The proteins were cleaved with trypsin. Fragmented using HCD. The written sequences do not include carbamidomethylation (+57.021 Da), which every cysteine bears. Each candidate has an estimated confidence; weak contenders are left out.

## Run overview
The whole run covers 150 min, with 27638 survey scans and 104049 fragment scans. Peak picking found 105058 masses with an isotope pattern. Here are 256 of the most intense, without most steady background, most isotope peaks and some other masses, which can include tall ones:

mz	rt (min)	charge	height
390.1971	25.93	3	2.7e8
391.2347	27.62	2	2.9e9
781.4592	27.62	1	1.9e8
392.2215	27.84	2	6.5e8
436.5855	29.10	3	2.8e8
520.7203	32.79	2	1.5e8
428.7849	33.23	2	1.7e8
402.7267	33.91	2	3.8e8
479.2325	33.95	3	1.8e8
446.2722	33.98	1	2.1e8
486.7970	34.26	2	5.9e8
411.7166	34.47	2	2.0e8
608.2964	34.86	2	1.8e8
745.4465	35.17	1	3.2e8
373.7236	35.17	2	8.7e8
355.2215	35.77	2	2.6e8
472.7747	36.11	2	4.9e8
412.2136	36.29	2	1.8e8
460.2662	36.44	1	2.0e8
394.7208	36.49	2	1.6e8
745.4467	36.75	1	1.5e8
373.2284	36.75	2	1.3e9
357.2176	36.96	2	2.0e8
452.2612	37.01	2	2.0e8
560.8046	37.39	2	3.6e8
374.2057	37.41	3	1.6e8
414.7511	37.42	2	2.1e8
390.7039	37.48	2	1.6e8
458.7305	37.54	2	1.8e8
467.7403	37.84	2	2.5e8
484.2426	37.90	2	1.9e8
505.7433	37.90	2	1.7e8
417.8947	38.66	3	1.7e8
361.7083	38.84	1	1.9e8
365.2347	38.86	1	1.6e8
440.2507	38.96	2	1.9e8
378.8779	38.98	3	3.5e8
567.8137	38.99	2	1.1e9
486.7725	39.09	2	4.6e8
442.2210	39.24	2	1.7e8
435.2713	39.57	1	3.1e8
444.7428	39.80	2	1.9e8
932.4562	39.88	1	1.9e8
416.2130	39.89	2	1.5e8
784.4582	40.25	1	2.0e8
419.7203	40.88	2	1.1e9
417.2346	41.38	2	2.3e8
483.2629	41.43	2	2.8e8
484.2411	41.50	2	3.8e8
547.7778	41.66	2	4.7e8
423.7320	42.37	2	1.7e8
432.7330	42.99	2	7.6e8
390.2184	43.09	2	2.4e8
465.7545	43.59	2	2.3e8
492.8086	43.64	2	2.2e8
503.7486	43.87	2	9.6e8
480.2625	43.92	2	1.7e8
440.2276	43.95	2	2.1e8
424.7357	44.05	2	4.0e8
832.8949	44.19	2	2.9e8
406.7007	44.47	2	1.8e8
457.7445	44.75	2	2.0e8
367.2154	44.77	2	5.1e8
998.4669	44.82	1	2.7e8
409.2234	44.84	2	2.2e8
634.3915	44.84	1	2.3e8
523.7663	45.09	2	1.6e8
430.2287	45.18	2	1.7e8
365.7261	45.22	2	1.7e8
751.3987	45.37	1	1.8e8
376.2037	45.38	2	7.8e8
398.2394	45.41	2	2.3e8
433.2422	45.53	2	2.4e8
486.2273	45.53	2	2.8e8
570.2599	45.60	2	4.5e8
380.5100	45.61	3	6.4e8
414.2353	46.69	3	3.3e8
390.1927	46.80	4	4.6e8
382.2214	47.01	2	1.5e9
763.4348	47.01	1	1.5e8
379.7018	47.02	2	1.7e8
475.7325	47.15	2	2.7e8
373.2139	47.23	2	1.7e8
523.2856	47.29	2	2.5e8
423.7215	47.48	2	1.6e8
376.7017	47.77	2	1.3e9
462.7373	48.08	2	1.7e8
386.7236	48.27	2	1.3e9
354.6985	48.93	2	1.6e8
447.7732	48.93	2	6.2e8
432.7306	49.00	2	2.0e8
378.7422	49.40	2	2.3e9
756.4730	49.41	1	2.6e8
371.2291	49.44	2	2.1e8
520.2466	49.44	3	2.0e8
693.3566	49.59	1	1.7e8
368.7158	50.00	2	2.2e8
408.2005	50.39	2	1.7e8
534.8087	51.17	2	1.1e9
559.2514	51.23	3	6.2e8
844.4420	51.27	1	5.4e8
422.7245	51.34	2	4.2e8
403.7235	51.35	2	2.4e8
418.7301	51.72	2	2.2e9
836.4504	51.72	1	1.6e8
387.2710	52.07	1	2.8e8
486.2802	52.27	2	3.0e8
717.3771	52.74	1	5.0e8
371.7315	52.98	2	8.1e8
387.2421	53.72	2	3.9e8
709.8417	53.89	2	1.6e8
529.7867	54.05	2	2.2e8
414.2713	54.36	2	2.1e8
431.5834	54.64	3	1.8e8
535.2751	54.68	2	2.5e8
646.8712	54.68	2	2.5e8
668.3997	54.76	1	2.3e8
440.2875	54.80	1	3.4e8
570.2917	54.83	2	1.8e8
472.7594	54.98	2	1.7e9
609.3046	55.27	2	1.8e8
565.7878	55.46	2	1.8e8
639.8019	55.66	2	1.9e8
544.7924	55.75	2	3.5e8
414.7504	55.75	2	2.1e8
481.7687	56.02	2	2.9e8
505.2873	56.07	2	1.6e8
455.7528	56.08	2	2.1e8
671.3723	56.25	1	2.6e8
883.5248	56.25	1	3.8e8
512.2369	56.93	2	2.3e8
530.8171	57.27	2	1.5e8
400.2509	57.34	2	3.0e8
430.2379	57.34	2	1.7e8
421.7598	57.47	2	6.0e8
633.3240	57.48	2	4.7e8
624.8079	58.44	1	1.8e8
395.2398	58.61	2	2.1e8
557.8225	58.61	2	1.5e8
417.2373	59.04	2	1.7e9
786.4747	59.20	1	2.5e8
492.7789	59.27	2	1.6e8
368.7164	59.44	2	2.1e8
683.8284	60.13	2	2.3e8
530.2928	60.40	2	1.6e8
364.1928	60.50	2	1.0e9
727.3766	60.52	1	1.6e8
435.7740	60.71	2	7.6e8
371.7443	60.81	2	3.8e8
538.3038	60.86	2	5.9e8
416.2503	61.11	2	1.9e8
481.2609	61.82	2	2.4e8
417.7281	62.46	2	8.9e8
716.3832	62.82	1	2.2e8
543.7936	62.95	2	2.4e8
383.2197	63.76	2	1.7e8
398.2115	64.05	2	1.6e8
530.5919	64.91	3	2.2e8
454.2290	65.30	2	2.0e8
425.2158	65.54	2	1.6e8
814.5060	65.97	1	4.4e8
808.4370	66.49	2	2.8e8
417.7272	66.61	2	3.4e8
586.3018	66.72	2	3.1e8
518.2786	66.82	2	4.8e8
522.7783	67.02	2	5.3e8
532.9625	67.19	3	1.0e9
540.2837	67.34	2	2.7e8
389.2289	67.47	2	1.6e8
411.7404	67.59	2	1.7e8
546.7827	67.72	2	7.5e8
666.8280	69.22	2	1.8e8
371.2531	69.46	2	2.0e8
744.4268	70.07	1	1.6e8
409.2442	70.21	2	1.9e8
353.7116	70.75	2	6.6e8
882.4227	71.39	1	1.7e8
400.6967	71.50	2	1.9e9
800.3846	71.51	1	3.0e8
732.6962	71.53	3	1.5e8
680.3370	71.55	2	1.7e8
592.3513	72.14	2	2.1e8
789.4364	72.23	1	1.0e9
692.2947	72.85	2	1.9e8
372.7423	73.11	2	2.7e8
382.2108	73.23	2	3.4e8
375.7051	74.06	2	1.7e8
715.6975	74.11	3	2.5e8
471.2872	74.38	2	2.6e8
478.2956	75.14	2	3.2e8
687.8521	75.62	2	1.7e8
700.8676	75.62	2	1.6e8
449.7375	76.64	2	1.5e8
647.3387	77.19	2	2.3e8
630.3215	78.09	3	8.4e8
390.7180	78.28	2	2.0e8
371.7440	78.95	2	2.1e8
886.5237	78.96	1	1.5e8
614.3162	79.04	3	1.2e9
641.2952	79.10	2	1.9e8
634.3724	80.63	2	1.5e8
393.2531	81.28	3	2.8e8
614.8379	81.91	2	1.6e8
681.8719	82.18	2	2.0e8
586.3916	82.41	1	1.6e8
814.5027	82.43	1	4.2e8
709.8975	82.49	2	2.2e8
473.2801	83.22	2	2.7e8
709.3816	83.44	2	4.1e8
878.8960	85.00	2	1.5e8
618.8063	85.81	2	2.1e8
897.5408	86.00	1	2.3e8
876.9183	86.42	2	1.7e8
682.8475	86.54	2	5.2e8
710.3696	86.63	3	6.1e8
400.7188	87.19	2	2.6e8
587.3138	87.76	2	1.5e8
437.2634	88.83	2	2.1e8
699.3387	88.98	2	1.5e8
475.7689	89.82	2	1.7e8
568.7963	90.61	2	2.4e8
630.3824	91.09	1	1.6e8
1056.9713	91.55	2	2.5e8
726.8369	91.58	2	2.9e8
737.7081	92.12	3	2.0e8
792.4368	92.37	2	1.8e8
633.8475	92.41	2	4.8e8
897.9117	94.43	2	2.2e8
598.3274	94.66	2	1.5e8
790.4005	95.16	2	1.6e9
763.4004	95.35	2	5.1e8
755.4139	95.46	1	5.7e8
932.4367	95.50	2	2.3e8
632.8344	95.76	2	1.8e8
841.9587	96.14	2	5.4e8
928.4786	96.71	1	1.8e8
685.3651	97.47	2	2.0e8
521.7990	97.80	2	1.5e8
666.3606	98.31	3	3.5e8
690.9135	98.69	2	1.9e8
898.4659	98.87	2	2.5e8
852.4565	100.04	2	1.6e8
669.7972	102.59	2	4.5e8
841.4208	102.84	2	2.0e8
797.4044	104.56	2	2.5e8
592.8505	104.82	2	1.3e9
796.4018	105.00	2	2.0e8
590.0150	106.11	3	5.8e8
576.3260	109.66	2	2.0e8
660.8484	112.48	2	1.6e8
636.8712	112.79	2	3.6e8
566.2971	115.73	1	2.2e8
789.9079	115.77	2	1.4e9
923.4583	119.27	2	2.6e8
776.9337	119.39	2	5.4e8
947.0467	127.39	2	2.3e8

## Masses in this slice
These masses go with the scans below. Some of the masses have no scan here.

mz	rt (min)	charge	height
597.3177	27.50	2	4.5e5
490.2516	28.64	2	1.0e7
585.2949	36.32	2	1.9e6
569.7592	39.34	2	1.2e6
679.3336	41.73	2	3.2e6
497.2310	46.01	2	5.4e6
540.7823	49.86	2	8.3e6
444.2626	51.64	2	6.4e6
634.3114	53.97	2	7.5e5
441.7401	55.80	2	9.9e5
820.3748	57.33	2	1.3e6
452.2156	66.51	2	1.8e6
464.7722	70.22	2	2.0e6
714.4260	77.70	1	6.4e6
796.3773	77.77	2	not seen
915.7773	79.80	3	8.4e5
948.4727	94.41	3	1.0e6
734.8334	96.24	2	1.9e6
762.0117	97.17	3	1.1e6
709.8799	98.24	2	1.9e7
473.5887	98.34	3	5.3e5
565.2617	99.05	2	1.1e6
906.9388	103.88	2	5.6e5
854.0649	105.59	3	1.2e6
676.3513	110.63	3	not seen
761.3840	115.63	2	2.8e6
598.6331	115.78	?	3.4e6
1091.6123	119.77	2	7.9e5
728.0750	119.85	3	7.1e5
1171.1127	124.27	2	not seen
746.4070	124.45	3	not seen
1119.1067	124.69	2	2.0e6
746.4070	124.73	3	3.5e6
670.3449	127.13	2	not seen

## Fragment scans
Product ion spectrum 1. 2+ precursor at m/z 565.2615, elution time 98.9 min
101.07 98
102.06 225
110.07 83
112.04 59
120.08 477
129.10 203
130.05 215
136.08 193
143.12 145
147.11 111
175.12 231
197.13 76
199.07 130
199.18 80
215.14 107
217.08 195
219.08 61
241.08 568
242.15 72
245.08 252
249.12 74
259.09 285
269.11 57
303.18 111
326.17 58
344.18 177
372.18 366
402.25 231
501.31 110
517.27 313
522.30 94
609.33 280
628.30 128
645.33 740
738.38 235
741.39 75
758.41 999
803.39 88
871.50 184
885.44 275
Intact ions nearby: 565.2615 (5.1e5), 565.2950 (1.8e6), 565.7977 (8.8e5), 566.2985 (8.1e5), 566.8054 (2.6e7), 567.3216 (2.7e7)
Peak identities: 120.08 is imm F | 609.33 is y(5) | 885.44 is y(7) | 245.08 is b(2) | 738.38 is y(6) | 175.12 is y(1) | 102.06 is imm E | 217.08 is a(2) | 522.30 is y(4)
Putative peptide: DEFESFLSR, 99%

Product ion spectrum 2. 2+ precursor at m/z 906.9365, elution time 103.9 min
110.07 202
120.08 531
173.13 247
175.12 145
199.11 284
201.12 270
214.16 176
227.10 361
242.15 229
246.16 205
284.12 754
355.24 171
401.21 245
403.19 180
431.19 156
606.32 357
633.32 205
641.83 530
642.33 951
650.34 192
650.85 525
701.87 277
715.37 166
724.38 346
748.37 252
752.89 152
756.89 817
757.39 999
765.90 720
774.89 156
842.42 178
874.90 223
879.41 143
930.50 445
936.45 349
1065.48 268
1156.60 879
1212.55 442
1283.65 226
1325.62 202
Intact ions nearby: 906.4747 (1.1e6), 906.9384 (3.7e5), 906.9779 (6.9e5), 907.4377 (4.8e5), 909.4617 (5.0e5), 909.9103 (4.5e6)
Peak identities: 120.08 is imm F | 1212.55 is b(11) | 936.45 is y(8) | 201.12 is b(2) | 1065.48 is y(9) | 748.37 is b(7) | 173.13 is a(2) | 401.21 is y(3) | 1325.62 is y(11) | 175.12 is y(1) | 879.41 is y(7)
Putative peptide: ISSAELFEGYDSLPER, 99%

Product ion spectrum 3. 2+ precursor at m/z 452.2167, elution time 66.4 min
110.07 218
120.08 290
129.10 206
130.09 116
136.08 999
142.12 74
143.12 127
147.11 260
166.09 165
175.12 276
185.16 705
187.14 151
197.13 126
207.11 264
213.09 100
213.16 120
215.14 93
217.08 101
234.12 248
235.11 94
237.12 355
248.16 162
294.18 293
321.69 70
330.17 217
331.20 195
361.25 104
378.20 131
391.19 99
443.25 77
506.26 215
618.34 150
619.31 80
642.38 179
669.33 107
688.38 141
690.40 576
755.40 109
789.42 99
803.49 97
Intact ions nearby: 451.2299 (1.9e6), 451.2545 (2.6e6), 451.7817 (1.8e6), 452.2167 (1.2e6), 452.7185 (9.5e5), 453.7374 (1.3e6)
Peak identities: 136.08 is imm Y | 294.18 is y(2) | 120.08 is imm F | 207.11 is a(2) | 147.11 is y(1) | 506.26 is y(4) | 129.10 is y(1)-18 | 130.09 is y(1)-17 | 669.33 is y(5) | 391.19 is y(3)-18 | 235.11 is b(2)
Putative peptide: YAYPDFK, 98%

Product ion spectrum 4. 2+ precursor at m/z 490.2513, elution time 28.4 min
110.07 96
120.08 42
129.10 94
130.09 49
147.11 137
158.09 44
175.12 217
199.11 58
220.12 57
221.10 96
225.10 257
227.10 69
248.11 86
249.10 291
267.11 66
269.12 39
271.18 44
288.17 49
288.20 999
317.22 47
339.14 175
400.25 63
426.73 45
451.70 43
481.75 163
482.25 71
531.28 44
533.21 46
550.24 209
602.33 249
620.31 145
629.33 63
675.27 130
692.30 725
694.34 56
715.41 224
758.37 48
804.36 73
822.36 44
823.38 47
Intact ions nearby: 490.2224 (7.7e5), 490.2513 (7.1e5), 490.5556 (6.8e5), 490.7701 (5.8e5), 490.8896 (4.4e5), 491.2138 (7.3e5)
Peak identities: 288.20 is y(2) | 692.30 is b(5) | 175.12 is y(1) | 675.27 is b(5)-17 | 694.34 is y(5) | 823.38 is y(6) | 271.18 is y(2)-17 | 531.28 is y(4) | 158.09 is y(1)-17 | 269.12 is b(2)-17
Putative peptide: REYQDLR, 99%

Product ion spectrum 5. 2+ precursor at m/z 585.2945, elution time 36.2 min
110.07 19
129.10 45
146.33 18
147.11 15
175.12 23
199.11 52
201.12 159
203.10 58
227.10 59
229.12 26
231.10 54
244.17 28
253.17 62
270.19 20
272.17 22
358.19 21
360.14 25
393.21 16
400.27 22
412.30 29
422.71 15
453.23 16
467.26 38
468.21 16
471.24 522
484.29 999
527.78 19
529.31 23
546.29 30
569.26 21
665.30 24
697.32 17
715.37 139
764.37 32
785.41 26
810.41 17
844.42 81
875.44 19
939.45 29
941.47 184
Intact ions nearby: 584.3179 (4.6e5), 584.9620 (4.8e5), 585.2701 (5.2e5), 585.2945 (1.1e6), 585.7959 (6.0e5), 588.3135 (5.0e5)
Peak identities: 471.24 is y(8)^2+ | 941.47 is y(8) | 201.12 is a(2) | 715.37 is y(6) | 844.42 is y(7) | 227.10 is int(PE) | 199.11 is int(PE-28) | 229.12 is b(2) | 175.12 is y(1) | 529.31 is y(4) | 400.27 is y(3) | 272.17 is y(2) | 358.19 is y(6)^2+ | 527.78 is y(9)^2+ | 422.71 is y(7)^2+
Putative peptide: DLPEGEEKPR, 99%

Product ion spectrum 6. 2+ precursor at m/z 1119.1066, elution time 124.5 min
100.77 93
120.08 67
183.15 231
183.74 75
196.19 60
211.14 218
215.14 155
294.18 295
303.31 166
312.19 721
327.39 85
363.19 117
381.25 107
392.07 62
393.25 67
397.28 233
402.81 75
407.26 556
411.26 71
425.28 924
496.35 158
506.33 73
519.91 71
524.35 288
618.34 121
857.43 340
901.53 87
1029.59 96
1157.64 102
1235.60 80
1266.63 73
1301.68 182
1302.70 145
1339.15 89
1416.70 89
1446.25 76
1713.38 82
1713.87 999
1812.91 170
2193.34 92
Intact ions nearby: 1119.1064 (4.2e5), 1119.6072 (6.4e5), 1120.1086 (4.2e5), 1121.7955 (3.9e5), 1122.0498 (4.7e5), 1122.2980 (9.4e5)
Peak identities: 1713.87 is y(19) | 425.28 is b(4) | 312.19 is b(3) | 407.26 is b(4)-18 | 857.43 is y(19)^2+ | 294.18 is b(3)-18 | 524.35 is b(5) | 397.28 is a(4) | 183.15 is a(2) | 211.14 is b(2) | 1301.68 is y(15) | 1812.91 is y(20) | 496.35 is a(5) | 215.14 is int(IT) | 618.34 is y(6) | 363.19 is y(3) | 1157.64 is y(13) | 1029.59 is y(11) | 901.53 is y(9) | 506.33 is b(5)-18 | 411.26 is int(TIVP)
Putative peptide: PITIVPAEDGSGAGAAVIAALSEK, 90%

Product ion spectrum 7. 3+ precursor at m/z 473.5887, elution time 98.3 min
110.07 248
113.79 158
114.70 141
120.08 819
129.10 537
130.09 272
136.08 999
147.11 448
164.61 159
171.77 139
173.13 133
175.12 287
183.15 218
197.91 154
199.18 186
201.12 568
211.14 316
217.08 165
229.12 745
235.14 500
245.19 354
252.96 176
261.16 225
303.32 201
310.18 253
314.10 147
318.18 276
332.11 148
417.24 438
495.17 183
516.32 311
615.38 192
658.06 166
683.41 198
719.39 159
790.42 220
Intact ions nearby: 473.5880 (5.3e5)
Peak identities: 136.08 is imm Y | 129.10 is y(1)-18 | 147.11 is y(1) | 417.24 is y(4) | 516.32 is y(5) | 318.18 is y(3) | 130.09 is y(1)-17 | 261.16 is y(2) | 615.38 is y(6) | 495.17 is b(4) | 217.08 is b(2) | 332.11 is b(3) | 314.10 is b(3)-18
Putative peptide: DTDYVPIVVVGNK, 99%

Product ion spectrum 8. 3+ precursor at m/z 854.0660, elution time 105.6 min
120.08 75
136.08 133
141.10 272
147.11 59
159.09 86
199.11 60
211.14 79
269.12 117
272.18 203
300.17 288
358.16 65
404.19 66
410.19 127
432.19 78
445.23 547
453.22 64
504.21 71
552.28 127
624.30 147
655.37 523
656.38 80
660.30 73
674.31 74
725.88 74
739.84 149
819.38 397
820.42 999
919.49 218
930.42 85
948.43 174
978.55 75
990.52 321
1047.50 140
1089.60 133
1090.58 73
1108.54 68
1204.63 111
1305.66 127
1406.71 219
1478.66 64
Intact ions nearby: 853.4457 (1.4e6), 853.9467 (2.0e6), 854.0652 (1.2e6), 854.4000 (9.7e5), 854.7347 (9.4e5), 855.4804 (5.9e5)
Peak identities: 819.38 is y(8) | 948.43 is y(9) | 739.84 is y(14)^2+ | 1047.50 is y(10) | 136.08 is imm Y | 930.42 is y(9)-18 | 120.08 is imm F | 1478.66 is y(14) | 147.11 is y(1)
Putative peptide: STVSNEFGFIPGNYVEPENGSTSK, 60% or something unlisted, 40%

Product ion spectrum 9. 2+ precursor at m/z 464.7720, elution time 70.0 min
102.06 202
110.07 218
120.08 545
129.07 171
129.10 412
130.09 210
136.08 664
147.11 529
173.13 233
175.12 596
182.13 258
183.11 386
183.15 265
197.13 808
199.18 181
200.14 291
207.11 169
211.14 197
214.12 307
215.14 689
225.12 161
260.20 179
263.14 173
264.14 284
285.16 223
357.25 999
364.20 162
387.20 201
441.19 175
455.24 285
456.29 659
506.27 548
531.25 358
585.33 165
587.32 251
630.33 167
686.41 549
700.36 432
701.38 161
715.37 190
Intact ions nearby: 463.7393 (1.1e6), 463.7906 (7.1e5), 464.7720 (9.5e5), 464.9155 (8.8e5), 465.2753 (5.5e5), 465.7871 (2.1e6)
Peak identities: 357.25 is y(3) | 215.14 is a(2) | 686.41 is y(6) | 147.11 is y(1) | 129.10 is y(1)-18 | 130.09 is y(1)-17 | 102.06 is a(1) | 260.20 is y(2) | 441.19 is b(4)-18 | 225.12 is b(2)-18
Putative peptide: EIDTIPIK, 85% or something unlisted, 15%

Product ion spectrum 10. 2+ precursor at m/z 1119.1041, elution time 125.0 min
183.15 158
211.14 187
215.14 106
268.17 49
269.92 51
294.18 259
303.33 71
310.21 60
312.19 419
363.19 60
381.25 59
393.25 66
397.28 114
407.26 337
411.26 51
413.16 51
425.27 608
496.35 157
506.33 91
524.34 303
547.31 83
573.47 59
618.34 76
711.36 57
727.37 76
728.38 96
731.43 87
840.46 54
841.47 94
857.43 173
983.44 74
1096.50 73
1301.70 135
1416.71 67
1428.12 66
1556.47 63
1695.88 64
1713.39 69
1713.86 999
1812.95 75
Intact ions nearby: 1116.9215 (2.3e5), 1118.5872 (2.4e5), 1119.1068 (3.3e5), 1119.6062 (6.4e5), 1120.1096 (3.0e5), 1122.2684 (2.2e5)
Same precursor as scan 6. The peaks in common include that scan's b(3), b(4), b(5), y(3), y(6), y(15), y(19) and y(20).
Peak identities: 1713.86 is y(19) | 425.27 is b(4) | 312.19 is b(3) | 407.26 is b(4)-18 | 524.34 is b(5) | 294.18 is b(3)-18 | 211.14 is b(2) | 183.15 is a(2) | 496.35 is a(5) | 1301.70 is y(15) | 397.28 is a(4) | 215.14 is int(IT) | 506.33 is b(5)-18 | 731.43 is y(7) | 547.31 is y(5) | 618.34 is y(6) | 1812.95 is y(20) | 363.19 is y(3) | 310.21 is int(IVP) | 381.25 is int(IVPA) | 411.26 is int(TIVP) | 413.16 is int(PAED) | 268.17 is int(VPA)
Putative peptide: PITIVPAEDGSGAGAAVIAALSEK, 90%

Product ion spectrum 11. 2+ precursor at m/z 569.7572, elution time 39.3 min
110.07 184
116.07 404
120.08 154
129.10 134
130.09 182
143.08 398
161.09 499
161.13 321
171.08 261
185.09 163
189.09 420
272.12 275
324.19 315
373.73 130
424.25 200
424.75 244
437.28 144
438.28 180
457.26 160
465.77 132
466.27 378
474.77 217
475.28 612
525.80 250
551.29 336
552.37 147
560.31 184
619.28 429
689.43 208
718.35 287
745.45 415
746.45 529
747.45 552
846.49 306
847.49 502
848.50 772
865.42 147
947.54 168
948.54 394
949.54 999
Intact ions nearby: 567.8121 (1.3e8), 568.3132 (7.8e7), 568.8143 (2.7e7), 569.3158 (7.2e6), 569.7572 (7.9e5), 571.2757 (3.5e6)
Peak identities: 619.28 is y(5) | 718.35 is y(6) | 120.08 is imm F | 865.42 is y(7)
Putative peptide: ASDFVSENNR, 90%

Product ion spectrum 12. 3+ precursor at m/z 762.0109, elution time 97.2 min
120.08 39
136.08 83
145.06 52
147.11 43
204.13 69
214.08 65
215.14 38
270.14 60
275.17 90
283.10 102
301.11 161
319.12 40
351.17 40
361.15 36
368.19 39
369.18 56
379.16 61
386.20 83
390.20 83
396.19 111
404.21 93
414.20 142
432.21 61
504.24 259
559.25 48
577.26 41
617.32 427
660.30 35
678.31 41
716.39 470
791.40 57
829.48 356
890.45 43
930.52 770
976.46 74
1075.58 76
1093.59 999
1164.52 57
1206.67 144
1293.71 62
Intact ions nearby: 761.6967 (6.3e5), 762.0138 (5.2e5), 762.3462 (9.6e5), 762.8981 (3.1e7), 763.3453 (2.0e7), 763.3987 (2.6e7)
Peak identities: 976.46 is y(8) | 1164.52 is y(10) | 120.08 is imm F
Putative peptide: FIQNCSQIEGMSEDDIELR, 60% or something unlisted, 40%

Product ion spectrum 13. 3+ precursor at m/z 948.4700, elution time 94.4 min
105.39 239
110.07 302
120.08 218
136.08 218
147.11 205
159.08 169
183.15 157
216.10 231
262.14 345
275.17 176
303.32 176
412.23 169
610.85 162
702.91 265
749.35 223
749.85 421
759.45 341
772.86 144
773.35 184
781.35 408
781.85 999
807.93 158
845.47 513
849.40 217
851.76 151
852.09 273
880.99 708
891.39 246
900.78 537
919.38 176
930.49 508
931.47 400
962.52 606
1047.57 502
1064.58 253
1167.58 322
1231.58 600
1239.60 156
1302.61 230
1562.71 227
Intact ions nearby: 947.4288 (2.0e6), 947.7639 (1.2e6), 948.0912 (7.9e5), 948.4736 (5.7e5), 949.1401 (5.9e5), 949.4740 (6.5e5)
Peak identities: -
Putative peptide: no confident match

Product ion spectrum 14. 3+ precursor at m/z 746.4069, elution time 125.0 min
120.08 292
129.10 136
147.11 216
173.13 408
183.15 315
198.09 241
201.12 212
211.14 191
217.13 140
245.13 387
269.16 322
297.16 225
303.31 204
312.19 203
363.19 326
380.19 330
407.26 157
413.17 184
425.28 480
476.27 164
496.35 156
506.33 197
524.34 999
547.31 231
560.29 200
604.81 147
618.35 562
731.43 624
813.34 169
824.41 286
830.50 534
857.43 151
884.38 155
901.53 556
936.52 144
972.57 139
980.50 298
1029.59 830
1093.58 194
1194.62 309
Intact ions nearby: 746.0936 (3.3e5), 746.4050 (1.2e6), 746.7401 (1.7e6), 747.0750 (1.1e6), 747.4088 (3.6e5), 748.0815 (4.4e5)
The same neutral mass as scan 6, at another charge and at about the same time. Recurring here: scan 6's b(3), b(4), b(5), y(3), y(6), y(9), y(11) and y(19)^2+.
Peak identities: 524.34 is b(5) | 1029.59 is y(11) | 731.43 is y(7) | 618.35 is y(6) | 901.53 is y(9) | 830.50 is y(8) | 425.28 is b(4) | 173.13 is int(LS-28) | 363.19 is y(3) | 183.15 is a(2) | 547.31 is y(5) | 147.11 is y(1) | 201.12 is int(LS) | 312.19 is b(3) | 506.33 is b(5)-18 | 211.14 is b(2) | 413.17 is int(PAED) | 476.27 is y(4) | 407.26 is b(4)-18 | 496.35 is a(5) | 857.43 is y(19)^2+ | 972.57 is y(10) | 129.10 is y(1)-18
Putative peptide: PITIVPAEDGSGAGAAVIAALSEK, 99%

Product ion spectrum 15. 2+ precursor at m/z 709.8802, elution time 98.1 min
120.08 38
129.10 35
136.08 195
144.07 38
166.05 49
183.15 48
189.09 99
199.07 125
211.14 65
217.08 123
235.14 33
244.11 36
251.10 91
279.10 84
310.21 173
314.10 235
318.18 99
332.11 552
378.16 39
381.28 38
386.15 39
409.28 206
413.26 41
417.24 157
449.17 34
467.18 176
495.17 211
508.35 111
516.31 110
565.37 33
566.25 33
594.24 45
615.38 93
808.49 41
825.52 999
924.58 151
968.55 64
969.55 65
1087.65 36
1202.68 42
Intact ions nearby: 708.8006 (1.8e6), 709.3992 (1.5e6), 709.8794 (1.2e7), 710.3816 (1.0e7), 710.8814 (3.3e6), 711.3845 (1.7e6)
The same neutral mass as scan 7, in a different charge state and at about the same time. Shared peaks include scan 7's b(2), b(3), b(4), y(3), y(4), y(5) and y(6).
Peak identities: 825.52 is y(8) | 332.11 is b(3) | 314.10 is b(3)-18 | 495.17 is b(4) | 409.28 is int(VPIV) | 136.08 is imm Y | 467.18 is a(4) | 310.21 is int(VPI) | 417.24 is y(4) | 924.58 is y(9) | 199.07 is b(2)-18 | 217.08 is b(2) | 508.35 is int(PIVVV) | 516.31 is y(5) | 189.09 is a(2) | 318.18 is y(3) | 615.38 is y(6) | 251.10 is int(DY-28) | 279.10 is int(DY) | 211.14 is int(PI) | 183.15 is int(PI-28) | 594.24 is b(5) | 1202.68 is y(11) | 808.49 is y(8)-17 | 413.26 is y(8)^2+ | 378.16 is int(DYV) | 1087.65 is y(10) | 129.10 is y(1)-18 | 565.37 is int(PIVVVG) | 566.25 is a(5)
Putative peptide: DTDYVPIVVVGNK, 99%

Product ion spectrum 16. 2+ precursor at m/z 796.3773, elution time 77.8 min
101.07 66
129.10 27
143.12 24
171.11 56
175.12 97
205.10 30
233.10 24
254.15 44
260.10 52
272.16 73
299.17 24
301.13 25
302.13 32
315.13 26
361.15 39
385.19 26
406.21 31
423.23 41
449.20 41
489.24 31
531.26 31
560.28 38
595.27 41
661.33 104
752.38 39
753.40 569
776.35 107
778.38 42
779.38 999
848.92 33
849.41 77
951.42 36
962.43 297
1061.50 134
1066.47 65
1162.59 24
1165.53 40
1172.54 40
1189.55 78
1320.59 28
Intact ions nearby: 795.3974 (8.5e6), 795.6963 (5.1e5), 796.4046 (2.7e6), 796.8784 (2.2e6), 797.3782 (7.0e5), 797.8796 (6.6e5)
Peak identities: 962.43 is y(8) | 1061.50 is y(9) | 776.35 is y(7) | 661.33 is y(6) | 175.12 is y(1) | 1189.55 is y(10) | 272.16 is b(3) | 101.07 is imm Q | 171.11 is b(2) | 254.15 is b(3)-18 | 1172.54 is y(10)-17 | 361.15 is int(TMQ) | 560.28 is y(5) | 531.26 is b(5) | 489.24 is y(4) | 1320.59 is y(11) | 315.13 is int(GQE) | 385.19 is b(4)-18 | 143.12 is a(2)
Putative peptide: VATMQVWDTAGQER, 99%

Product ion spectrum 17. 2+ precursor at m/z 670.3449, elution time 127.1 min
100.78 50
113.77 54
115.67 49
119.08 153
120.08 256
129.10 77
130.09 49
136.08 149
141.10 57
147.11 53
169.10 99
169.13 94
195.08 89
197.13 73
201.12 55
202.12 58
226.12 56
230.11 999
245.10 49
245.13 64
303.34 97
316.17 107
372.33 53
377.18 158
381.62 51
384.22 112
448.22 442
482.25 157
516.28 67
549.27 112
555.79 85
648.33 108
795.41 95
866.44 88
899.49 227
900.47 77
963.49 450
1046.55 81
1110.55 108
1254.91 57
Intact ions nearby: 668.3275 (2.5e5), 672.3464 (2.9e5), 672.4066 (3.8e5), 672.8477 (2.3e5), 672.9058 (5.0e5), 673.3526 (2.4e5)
Peak identities: 230.11 is b(2) | 963.49 is y(9) | 448.22 is y(4) | 120.08 is imm F | 377.18 is b(3) | 482.25 is y(9)^2+ | 549.27 is y(5) | 384.22 is y(4)-64 | 1110.55 is y(10) | 648.33 is y(6) | 316.17 is int(FPA) | 169.10 is int(PA) | 795.41 is y(7) | 866.44 is y(8) | 555.79 is y(10)^2+ | 129.10 is y(1)-18 | 516.28 is int(PAFVT) | 245.13 is int(FP) | 202.12 is a(2) | 141.10 is int(PA-28) | 201.12 is int(VT) | 147.11 is y(1) | 130.09 is y(1)-17
Putative peptide: TQFPAFVTPM(ox)GK, 90%

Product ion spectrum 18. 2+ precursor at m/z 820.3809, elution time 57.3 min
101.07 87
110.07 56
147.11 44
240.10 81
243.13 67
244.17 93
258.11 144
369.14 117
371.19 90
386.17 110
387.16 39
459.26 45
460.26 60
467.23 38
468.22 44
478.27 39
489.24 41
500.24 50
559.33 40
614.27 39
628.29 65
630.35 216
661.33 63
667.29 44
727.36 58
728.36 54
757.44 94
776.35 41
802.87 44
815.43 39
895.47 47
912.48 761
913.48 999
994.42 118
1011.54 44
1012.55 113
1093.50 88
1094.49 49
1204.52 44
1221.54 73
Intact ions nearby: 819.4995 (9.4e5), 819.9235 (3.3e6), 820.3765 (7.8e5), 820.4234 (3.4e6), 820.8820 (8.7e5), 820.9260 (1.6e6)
Peak identities: 994.42 is y(8) | 244.17 is a(3) | 1093.50 is y(9) | 101.07 is imm Q | 1221.54 is y(10) | 661.33 is y(6) | 1204.52 is y(10)-17 | 489.24 is y(4) | 776.35 is y(7)
Putative peptide: VATM(ox)QVW(diox)DTAGQER, 40% or something unlisted, 60%

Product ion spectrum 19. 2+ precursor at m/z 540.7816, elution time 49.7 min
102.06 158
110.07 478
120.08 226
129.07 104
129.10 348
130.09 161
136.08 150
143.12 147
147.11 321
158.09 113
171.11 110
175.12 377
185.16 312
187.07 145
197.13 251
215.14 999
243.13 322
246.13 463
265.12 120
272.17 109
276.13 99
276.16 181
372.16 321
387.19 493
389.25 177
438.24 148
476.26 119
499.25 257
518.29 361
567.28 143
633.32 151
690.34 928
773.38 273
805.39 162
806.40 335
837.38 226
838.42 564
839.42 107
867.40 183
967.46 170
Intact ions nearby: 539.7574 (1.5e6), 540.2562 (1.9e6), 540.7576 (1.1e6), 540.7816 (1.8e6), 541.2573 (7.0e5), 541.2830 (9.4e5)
Peak identities: 215.14 is a(2) | 838.42 is y(7) | 129.10 is y(1)-18 | 806.40 is b(7) | 243.13 is b(2) | 147.11 is y(1) | 967.46 is y(8) | 130.09 is y(1)-17 | 102.06 is imm E | 136.08 is imm Y | 438.24 is y(3) | 567.28 is y(4)
Putative peptide: LEGTIEYQK, 99%

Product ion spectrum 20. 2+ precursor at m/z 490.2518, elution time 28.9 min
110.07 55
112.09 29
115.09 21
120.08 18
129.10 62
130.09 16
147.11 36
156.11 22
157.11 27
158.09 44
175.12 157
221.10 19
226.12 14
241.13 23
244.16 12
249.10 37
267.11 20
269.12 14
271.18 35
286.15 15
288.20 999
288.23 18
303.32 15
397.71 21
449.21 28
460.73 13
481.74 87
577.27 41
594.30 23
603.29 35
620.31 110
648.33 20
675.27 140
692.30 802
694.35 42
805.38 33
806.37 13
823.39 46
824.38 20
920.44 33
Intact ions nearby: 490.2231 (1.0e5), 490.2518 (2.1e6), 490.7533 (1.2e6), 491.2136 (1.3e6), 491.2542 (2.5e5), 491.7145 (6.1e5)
Same precursor as scan 4. The peaks in common include scan 4's b(5), y(1), y(2), y(5) and y(6).
Peak identities: 288.20 is y(2) | 692.30 is b(5) | 175.12 is y(1) | 675.27 is b(5)-17 | 481.74 is parent-17^2+ | 823.39 is y(6) | 158.09 is y(1)-17 | 694.35 is y(5) | 577.27 is b(4) | 271.18 is y(2)-17 | 805.38 is b(6) | 112.09 is imm R-17 | 449.21 is b(3) | 157.11 is y(1)-18 | 286.15 is b(2) | 269.12 is b(2)-17 | 806.37 is y(6)-17
Putative peptide: REYQDLR, 99%

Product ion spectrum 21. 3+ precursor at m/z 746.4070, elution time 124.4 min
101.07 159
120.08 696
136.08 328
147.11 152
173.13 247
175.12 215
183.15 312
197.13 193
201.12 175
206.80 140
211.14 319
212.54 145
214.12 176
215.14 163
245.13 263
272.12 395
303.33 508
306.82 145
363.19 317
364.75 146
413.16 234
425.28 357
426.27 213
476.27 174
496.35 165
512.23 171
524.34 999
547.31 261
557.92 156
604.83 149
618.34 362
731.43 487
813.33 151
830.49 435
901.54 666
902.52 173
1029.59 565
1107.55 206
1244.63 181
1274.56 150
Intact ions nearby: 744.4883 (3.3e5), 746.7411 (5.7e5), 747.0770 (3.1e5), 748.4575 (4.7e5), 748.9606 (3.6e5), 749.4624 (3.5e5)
The same precursor as scan 14. Shared peaks include that scan's y(3), y(4), y(5), y(6), y(7), y(8), y(9) and y(11).
Peak identities: 524.34 is b(5) | 901.54 is y(9) | 1029.59 is y(11) | 731.43 is y(7) | 830.49 is y(8) | 618.34 is y(6) | 425.28 is b(4) | 211.14 is b(2) | 363.19 is y(3) | 183.15 is a(2) | 547.31 is y(5) | 173.13 is int(LS-28) | 197.13 is int(VP) | 201.12 is int(LS) | 476.27 is y(4) | 215.14 is int(IT) | 147.11 is y(1)
Putative peptide: PITIVPAEDGSGAGAAVIAALSEK, 99%

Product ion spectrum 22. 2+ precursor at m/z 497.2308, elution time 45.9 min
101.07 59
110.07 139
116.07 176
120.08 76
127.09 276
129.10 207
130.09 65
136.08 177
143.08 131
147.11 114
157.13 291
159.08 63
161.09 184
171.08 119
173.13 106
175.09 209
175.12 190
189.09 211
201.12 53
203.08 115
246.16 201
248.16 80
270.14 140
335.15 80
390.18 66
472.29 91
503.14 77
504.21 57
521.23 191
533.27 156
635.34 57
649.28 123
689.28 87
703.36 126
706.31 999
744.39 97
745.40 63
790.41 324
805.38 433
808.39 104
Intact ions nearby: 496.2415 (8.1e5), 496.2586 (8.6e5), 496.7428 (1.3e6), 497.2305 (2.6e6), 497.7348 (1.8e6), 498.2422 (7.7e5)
Peak identities: 706.31 is y(5) | 805.38 is y(6) | 189.09 is b(2) | 521.23 is y(3) | 175.12 is y(1) | 161.09 is a(2) | 270.14 is b(3)-18 | 649.28 is y(4) | 171.08 is b(2)-18 | 173.13 is int(TV-28) | 689.28 is y(5)-17 | 335.15 is y(2) | 101.07 is imm Q | 504.21 is y(3)-17 | 201.12 is int(TV)
Putative peptide: STVGQWCR, 99%

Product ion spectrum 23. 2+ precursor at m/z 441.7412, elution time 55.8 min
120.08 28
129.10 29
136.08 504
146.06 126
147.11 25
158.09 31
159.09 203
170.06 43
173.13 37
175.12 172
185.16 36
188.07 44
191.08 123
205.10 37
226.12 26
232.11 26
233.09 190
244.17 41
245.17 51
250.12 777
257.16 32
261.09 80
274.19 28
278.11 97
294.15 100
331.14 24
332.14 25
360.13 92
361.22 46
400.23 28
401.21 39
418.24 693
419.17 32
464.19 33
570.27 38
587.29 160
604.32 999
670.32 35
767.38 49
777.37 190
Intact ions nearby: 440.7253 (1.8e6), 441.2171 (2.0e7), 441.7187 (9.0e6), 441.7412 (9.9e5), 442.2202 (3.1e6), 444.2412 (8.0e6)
Peak identities: 136.08 is imm Y | 185.16 is a(2) | 670.32 is y(5) | 129.10 is y(1)-18 | 147.11 is y(1)
Putative peptide: LVLYCSK, 90%

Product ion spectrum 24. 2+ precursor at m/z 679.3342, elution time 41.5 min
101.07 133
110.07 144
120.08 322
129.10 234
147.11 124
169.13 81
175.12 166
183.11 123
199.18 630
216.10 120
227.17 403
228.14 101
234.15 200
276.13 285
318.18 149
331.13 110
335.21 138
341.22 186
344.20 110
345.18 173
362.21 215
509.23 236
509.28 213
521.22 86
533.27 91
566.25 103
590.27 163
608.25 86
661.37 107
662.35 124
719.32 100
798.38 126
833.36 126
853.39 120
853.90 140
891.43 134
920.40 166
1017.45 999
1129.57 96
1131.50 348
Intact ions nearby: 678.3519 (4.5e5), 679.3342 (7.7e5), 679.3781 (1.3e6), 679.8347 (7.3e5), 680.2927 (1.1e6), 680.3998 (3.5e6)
Peak identities: 1017.45 is y(9) | 199.18 is a(2) | 227.17 is b(2) | 1131.50 is y(10) | 509.23 is y(9)^2+ | 129.10 is y(1)-18 | 341.22 is b(3) | 920.40 is y(8) | 101.07 is imm Q | 833.36 is y(7) | 147.11 is y(1) | 331.13 is int(SNE) | 566.25 is y(10)^2+ | 228.14 is int(LN) | 719.32 is y(6)
Putative peptide: ILNPSNEGEQEK, 99%

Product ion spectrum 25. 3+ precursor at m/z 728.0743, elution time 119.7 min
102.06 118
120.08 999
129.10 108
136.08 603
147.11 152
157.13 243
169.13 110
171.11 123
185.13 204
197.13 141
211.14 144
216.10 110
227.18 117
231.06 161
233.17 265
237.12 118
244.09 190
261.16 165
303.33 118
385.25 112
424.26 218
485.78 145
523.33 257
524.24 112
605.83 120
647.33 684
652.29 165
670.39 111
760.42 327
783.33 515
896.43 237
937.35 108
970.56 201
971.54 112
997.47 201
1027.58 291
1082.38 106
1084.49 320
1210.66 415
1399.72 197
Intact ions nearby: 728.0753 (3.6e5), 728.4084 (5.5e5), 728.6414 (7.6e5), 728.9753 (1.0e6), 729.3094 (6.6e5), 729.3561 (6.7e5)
Peak identities: 120.08 is imm F | 647.33 is y(6) | 760.42 is y(7) | 1027.58 is y(10) | 233.17 is a(2) | 523.33 is int(PVLNV) | 424.26 is int(PVLN) | 970.56 is y(9) | 1399.72 is y(14) | 261.16 is b(2) | 147.11 is y(1) | 485.78 is y(9)^2+ | 102.06 is imm E | 129.10 is y(1)-18
Putative peptide: FLPVLNVPTSSGPLIGETNVK, 90%

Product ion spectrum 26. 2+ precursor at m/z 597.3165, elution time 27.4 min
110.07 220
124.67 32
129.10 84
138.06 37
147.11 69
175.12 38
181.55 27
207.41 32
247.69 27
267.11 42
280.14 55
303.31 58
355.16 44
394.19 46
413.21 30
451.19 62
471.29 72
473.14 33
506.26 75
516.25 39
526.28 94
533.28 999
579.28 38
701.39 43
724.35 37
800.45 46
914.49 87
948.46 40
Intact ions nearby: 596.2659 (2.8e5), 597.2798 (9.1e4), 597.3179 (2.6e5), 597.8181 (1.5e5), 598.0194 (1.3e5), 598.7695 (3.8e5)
Peak identities: 110.07 is imm H | 526.28 is y(10)^2+ | 914.49 is y(9) | 129.10 is y(1)-18 | 471.29 is y(5) | 147.11 is y(1) | 280.14 is b(3) | 800.45 is y(8) | 394.19 is b(4) | 355.16 is int(EPGA) | 701.39 is y(7) | 948.46 is b(10)
Putative peptide: AAHNVTEPGAVK, 99%

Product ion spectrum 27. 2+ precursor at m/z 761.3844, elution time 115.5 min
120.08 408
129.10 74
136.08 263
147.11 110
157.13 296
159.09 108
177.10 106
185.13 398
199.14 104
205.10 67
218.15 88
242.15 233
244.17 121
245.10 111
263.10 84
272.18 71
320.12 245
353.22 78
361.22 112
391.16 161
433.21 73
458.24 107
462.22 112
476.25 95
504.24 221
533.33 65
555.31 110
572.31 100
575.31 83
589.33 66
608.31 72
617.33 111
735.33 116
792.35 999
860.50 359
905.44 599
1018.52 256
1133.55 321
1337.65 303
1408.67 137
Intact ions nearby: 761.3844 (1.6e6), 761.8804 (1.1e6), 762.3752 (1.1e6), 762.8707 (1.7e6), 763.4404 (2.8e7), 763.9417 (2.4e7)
Peak identities: 792.35 is y(7) | 905.44 is y(8) | 120.08 is imm F | 185.13 is b(2) | 1133.55 is y(10) | 1337.65 is y(12) | 157.13 is a(2) | 1018.52 is y(9) | 320.12 is int(GFD) | 242.15 is b(3) | 504.24 is b(5) | 391.16 is int(AGFD) | 1408.67 is y(13) | 735.33 is y(6) | 462.22 is y(4) | 617.33 is b(6) | 147.11 is y(1) | 177.10 is int(GF-28) | 476.25 is a(5) | 218.15 is y(2) | 263.10 is int(FD) | 575.31 is y(5) | 129.10 is y(1)-18 | 433.21 is int(GFDL) | 205.10 is int(GF) | 589.33 is a(6)
Putative peptide: IAGFDLIGCIDEAK, 99%

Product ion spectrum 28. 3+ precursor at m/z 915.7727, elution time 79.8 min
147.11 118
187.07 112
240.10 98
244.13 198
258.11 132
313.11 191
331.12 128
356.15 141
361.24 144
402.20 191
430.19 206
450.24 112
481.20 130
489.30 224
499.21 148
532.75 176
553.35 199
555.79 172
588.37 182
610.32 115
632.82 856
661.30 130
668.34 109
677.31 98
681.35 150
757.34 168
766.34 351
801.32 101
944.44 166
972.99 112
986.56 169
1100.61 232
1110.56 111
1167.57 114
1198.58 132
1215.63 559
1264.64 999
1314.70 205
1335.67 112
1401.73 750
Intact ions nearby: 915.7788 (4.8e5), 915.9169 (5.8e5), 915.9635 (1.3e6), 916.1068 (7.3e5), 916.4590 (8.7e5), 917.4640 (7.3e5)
Peak identities: 1264.64 is y(13) | 632.82 is y(13)^2+ | 553.35 is y(5) | 244.13 is int(ATA) | 555.79 is y(11)^2+ | 356.15 is int(PEE) | 258.11 is b(2) | 972.99 is y(21)^2+ | 1335.67 is y(14) | 1110.56 is y(11) | 668.34 is y(14)^2+ | 801.32 is b(7) | 240.10 is b(2)-18
Putative peptide: EQPEESTPPTATAAAPGPGCAATPAPLR, 60% or something unlisted, 40%

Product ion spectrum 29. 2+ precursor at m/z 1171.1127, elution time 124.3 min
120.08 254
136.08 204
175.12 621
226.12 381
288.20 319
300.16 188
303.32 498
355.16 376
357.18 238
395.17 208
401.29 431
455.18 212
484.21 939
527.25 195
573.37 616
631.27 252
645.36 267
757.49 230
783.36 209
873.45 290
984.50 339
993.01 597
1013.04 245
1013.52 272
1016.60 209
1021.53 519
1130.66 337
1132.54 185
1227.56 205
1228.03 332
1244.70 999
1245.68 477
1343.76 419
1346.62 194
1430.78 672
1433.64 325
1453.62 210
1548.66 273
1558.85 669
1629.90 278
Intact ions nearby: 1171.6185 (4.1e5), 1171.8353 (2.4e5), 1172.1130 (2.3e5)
Peak identities: 1244.70 is y(13) | 1430.78 is y(15) | 1558.85 is y(17) | 175.12 is y(1) | 573.37 is y(5) | 993.01 is y(22)^2+ | 1021.53 is y(23)^2+ | 401.29 is y(3) | 1343.76 is y(14) | 984.50 is y(22)-17^2+ | 1130.66 is y(12) | 288.20 is y(2) | 1629.90 is y(18) | 1013.04 is y(23)-17^2+ | 357.18 is b(4) | 757.49 is y(7) | 1016.60 is y(10) | 783.36 is b(9) | 300.16 is b(3)
Putative peptide: (ac)-SAVGPGSNAGASVNGGSATAIATLLR, 99%

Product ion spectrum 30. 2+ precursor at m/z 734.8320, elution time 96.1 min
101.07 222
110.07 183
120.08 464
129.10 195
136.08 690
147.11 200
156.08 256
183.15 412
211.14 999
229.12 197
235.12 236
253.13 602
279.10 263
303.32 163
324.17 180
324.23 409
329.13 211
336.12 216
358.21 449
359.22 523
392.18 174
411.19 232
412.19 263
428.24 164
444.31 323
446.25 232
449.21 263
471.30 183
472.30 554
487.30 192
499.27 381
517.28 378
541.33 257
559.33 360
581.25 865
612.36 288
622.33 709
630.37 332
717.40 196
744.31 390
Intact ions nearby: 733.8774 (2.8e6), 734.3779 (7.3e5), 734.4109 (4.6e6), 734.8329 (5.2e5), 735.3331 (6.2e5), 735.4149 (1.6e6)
Peak identities: 581.25 is y(5) | 136.08 is imm Y | 253.13 is y(2) | 744.31 is y(6) | 449.21 is b(4) | 156.08 is y(1) | 235.12 is y(2)-18 | 336.12 is int(GYD) | 329.13 is int(PCA) | 110.07 is imm H | 324.17 is y(3) | 392.18 is int(YDL)
Putative peptide: LGYDLYYPCAPH, 99%

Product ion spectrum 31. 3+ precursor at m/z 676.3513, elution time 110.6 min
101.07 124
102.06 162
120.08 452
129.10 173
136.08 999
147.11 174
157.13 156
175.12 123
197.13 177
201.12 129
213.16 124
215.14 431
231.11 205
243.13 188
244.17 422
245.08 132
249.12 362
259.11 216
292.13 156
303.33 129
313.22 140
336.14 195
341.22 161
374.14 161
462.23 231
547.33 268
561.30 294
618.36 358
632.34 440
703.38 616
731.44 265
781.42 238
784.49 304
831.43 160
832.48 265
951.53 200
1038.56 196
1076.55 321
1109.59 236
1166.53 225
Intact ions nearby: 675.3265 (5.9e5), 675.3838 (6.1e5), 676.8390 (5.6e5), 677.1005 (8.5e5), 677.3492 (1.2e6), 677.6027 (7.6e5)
Peak identities: 136.08 is imm Y | 703.38 is y(7) | 632.34 is y(6) | 244.17 is a(3) | 561.30 is y(5) | 462.23 is y(4) | 1166.53 is y(11) | 831.43 is y(8) | 157.13 is a(2) | 101.07 is imm Q | 175.12 is y(1)
Putative peptide: LASTLVYLGDYQAAVDTAR, 90%

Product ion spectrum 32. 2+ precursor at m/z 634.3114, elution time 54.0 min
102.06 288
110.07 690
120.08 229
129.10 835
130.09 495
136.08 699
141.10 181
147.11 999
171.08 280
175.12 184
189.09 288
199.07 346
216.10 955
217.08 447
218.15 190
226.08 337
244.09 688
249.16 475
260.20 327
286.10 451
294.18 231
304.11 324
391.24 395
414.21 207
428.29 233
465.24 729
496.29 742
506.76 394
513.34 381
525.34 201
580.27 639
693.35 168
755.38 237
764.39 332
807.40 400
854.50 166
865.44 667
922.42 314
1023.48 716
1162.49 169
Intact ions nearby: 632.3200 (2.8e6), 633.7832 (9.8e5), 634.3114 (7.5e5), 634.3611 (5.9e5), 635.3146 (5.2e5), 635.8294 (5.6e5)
Peak identities: 147.11 is y(1) | 129.10 is y(1)-18 | 865.44 is y(8) | 130.09 is y(1)-17 | 286.10 is b(3)-18 | 391.24 is y(3) | 764.39 is y(7) | 304.11 is b(3) | 294.18 is y(2) | 120.08 is imm F
Putative peptide: SDTVTSASQPFK, 95%

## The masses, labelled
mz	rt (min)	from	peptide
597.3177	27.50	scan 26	AAHNVTEPGAVK
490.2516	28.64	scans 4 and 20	REYQDLR
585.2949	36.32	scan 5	DLPEGEEKPR
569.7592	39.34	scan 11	ASDFVSENNR
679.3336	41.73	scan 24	ILNPSNEGEQEK
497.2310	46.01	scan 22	STVGQWCR
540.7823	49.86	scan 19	LEGTIEYQK
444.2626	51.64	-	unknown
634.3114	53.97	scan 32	SDTVTSASQPFK
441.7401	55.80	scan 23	LVLYCSK
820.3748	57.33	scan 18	VATM(ox)QVW(diox)DTAGQER (only a guess)
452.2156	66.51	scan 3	YAYPDFK
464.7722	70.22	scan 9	EIDTIPIK
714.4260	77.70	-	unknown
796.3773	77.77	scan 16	VATMQVWDTAGQER
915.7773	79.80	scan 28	EQPEESTPPTATAAAPGPGCAATPAPLR (uncertain)
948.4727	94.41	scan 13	unknown
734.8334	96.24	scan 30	LGYDLYYPCAPH
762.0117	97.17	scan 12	FIQNCSQIEGMSEDDIELR (uncertain)
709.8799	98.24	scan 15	DTDYVPIVVVGNK
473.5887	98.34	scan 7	DTDYVPIVVVGNK
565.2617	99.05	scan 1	DEFESFLSR
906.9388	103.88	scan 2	ISSAELFEGYDSLPER
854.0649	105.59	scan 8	STVSNEFGFIPGNYVEPENGSTSK (uncertain)
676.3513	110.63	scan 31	LASTLVYLGDYQAAVDTAR
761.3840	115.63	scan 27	IAGFDLIGCIDEAK
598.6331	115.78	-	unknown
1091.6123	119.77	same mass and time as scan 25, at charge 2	FLPVLNVPTSSGPLIGETNVK
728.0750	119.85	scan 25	FLPVLNVPTSSGPLIGETNVK
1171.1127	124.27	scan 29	(ac)-SAVGPGSNAGASVNGGSATAIATLLR
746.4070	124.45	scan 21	PITIVPAEDGSGAGAAVIAALSEK
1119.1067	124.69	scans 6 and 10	PITIVPAEDGSGAGAAVIAALSEK
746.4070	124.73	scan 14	PITIVPAEDGSGAGAAVIAALSEK
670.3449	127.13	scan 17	TQFPAFVTPM(ox)GK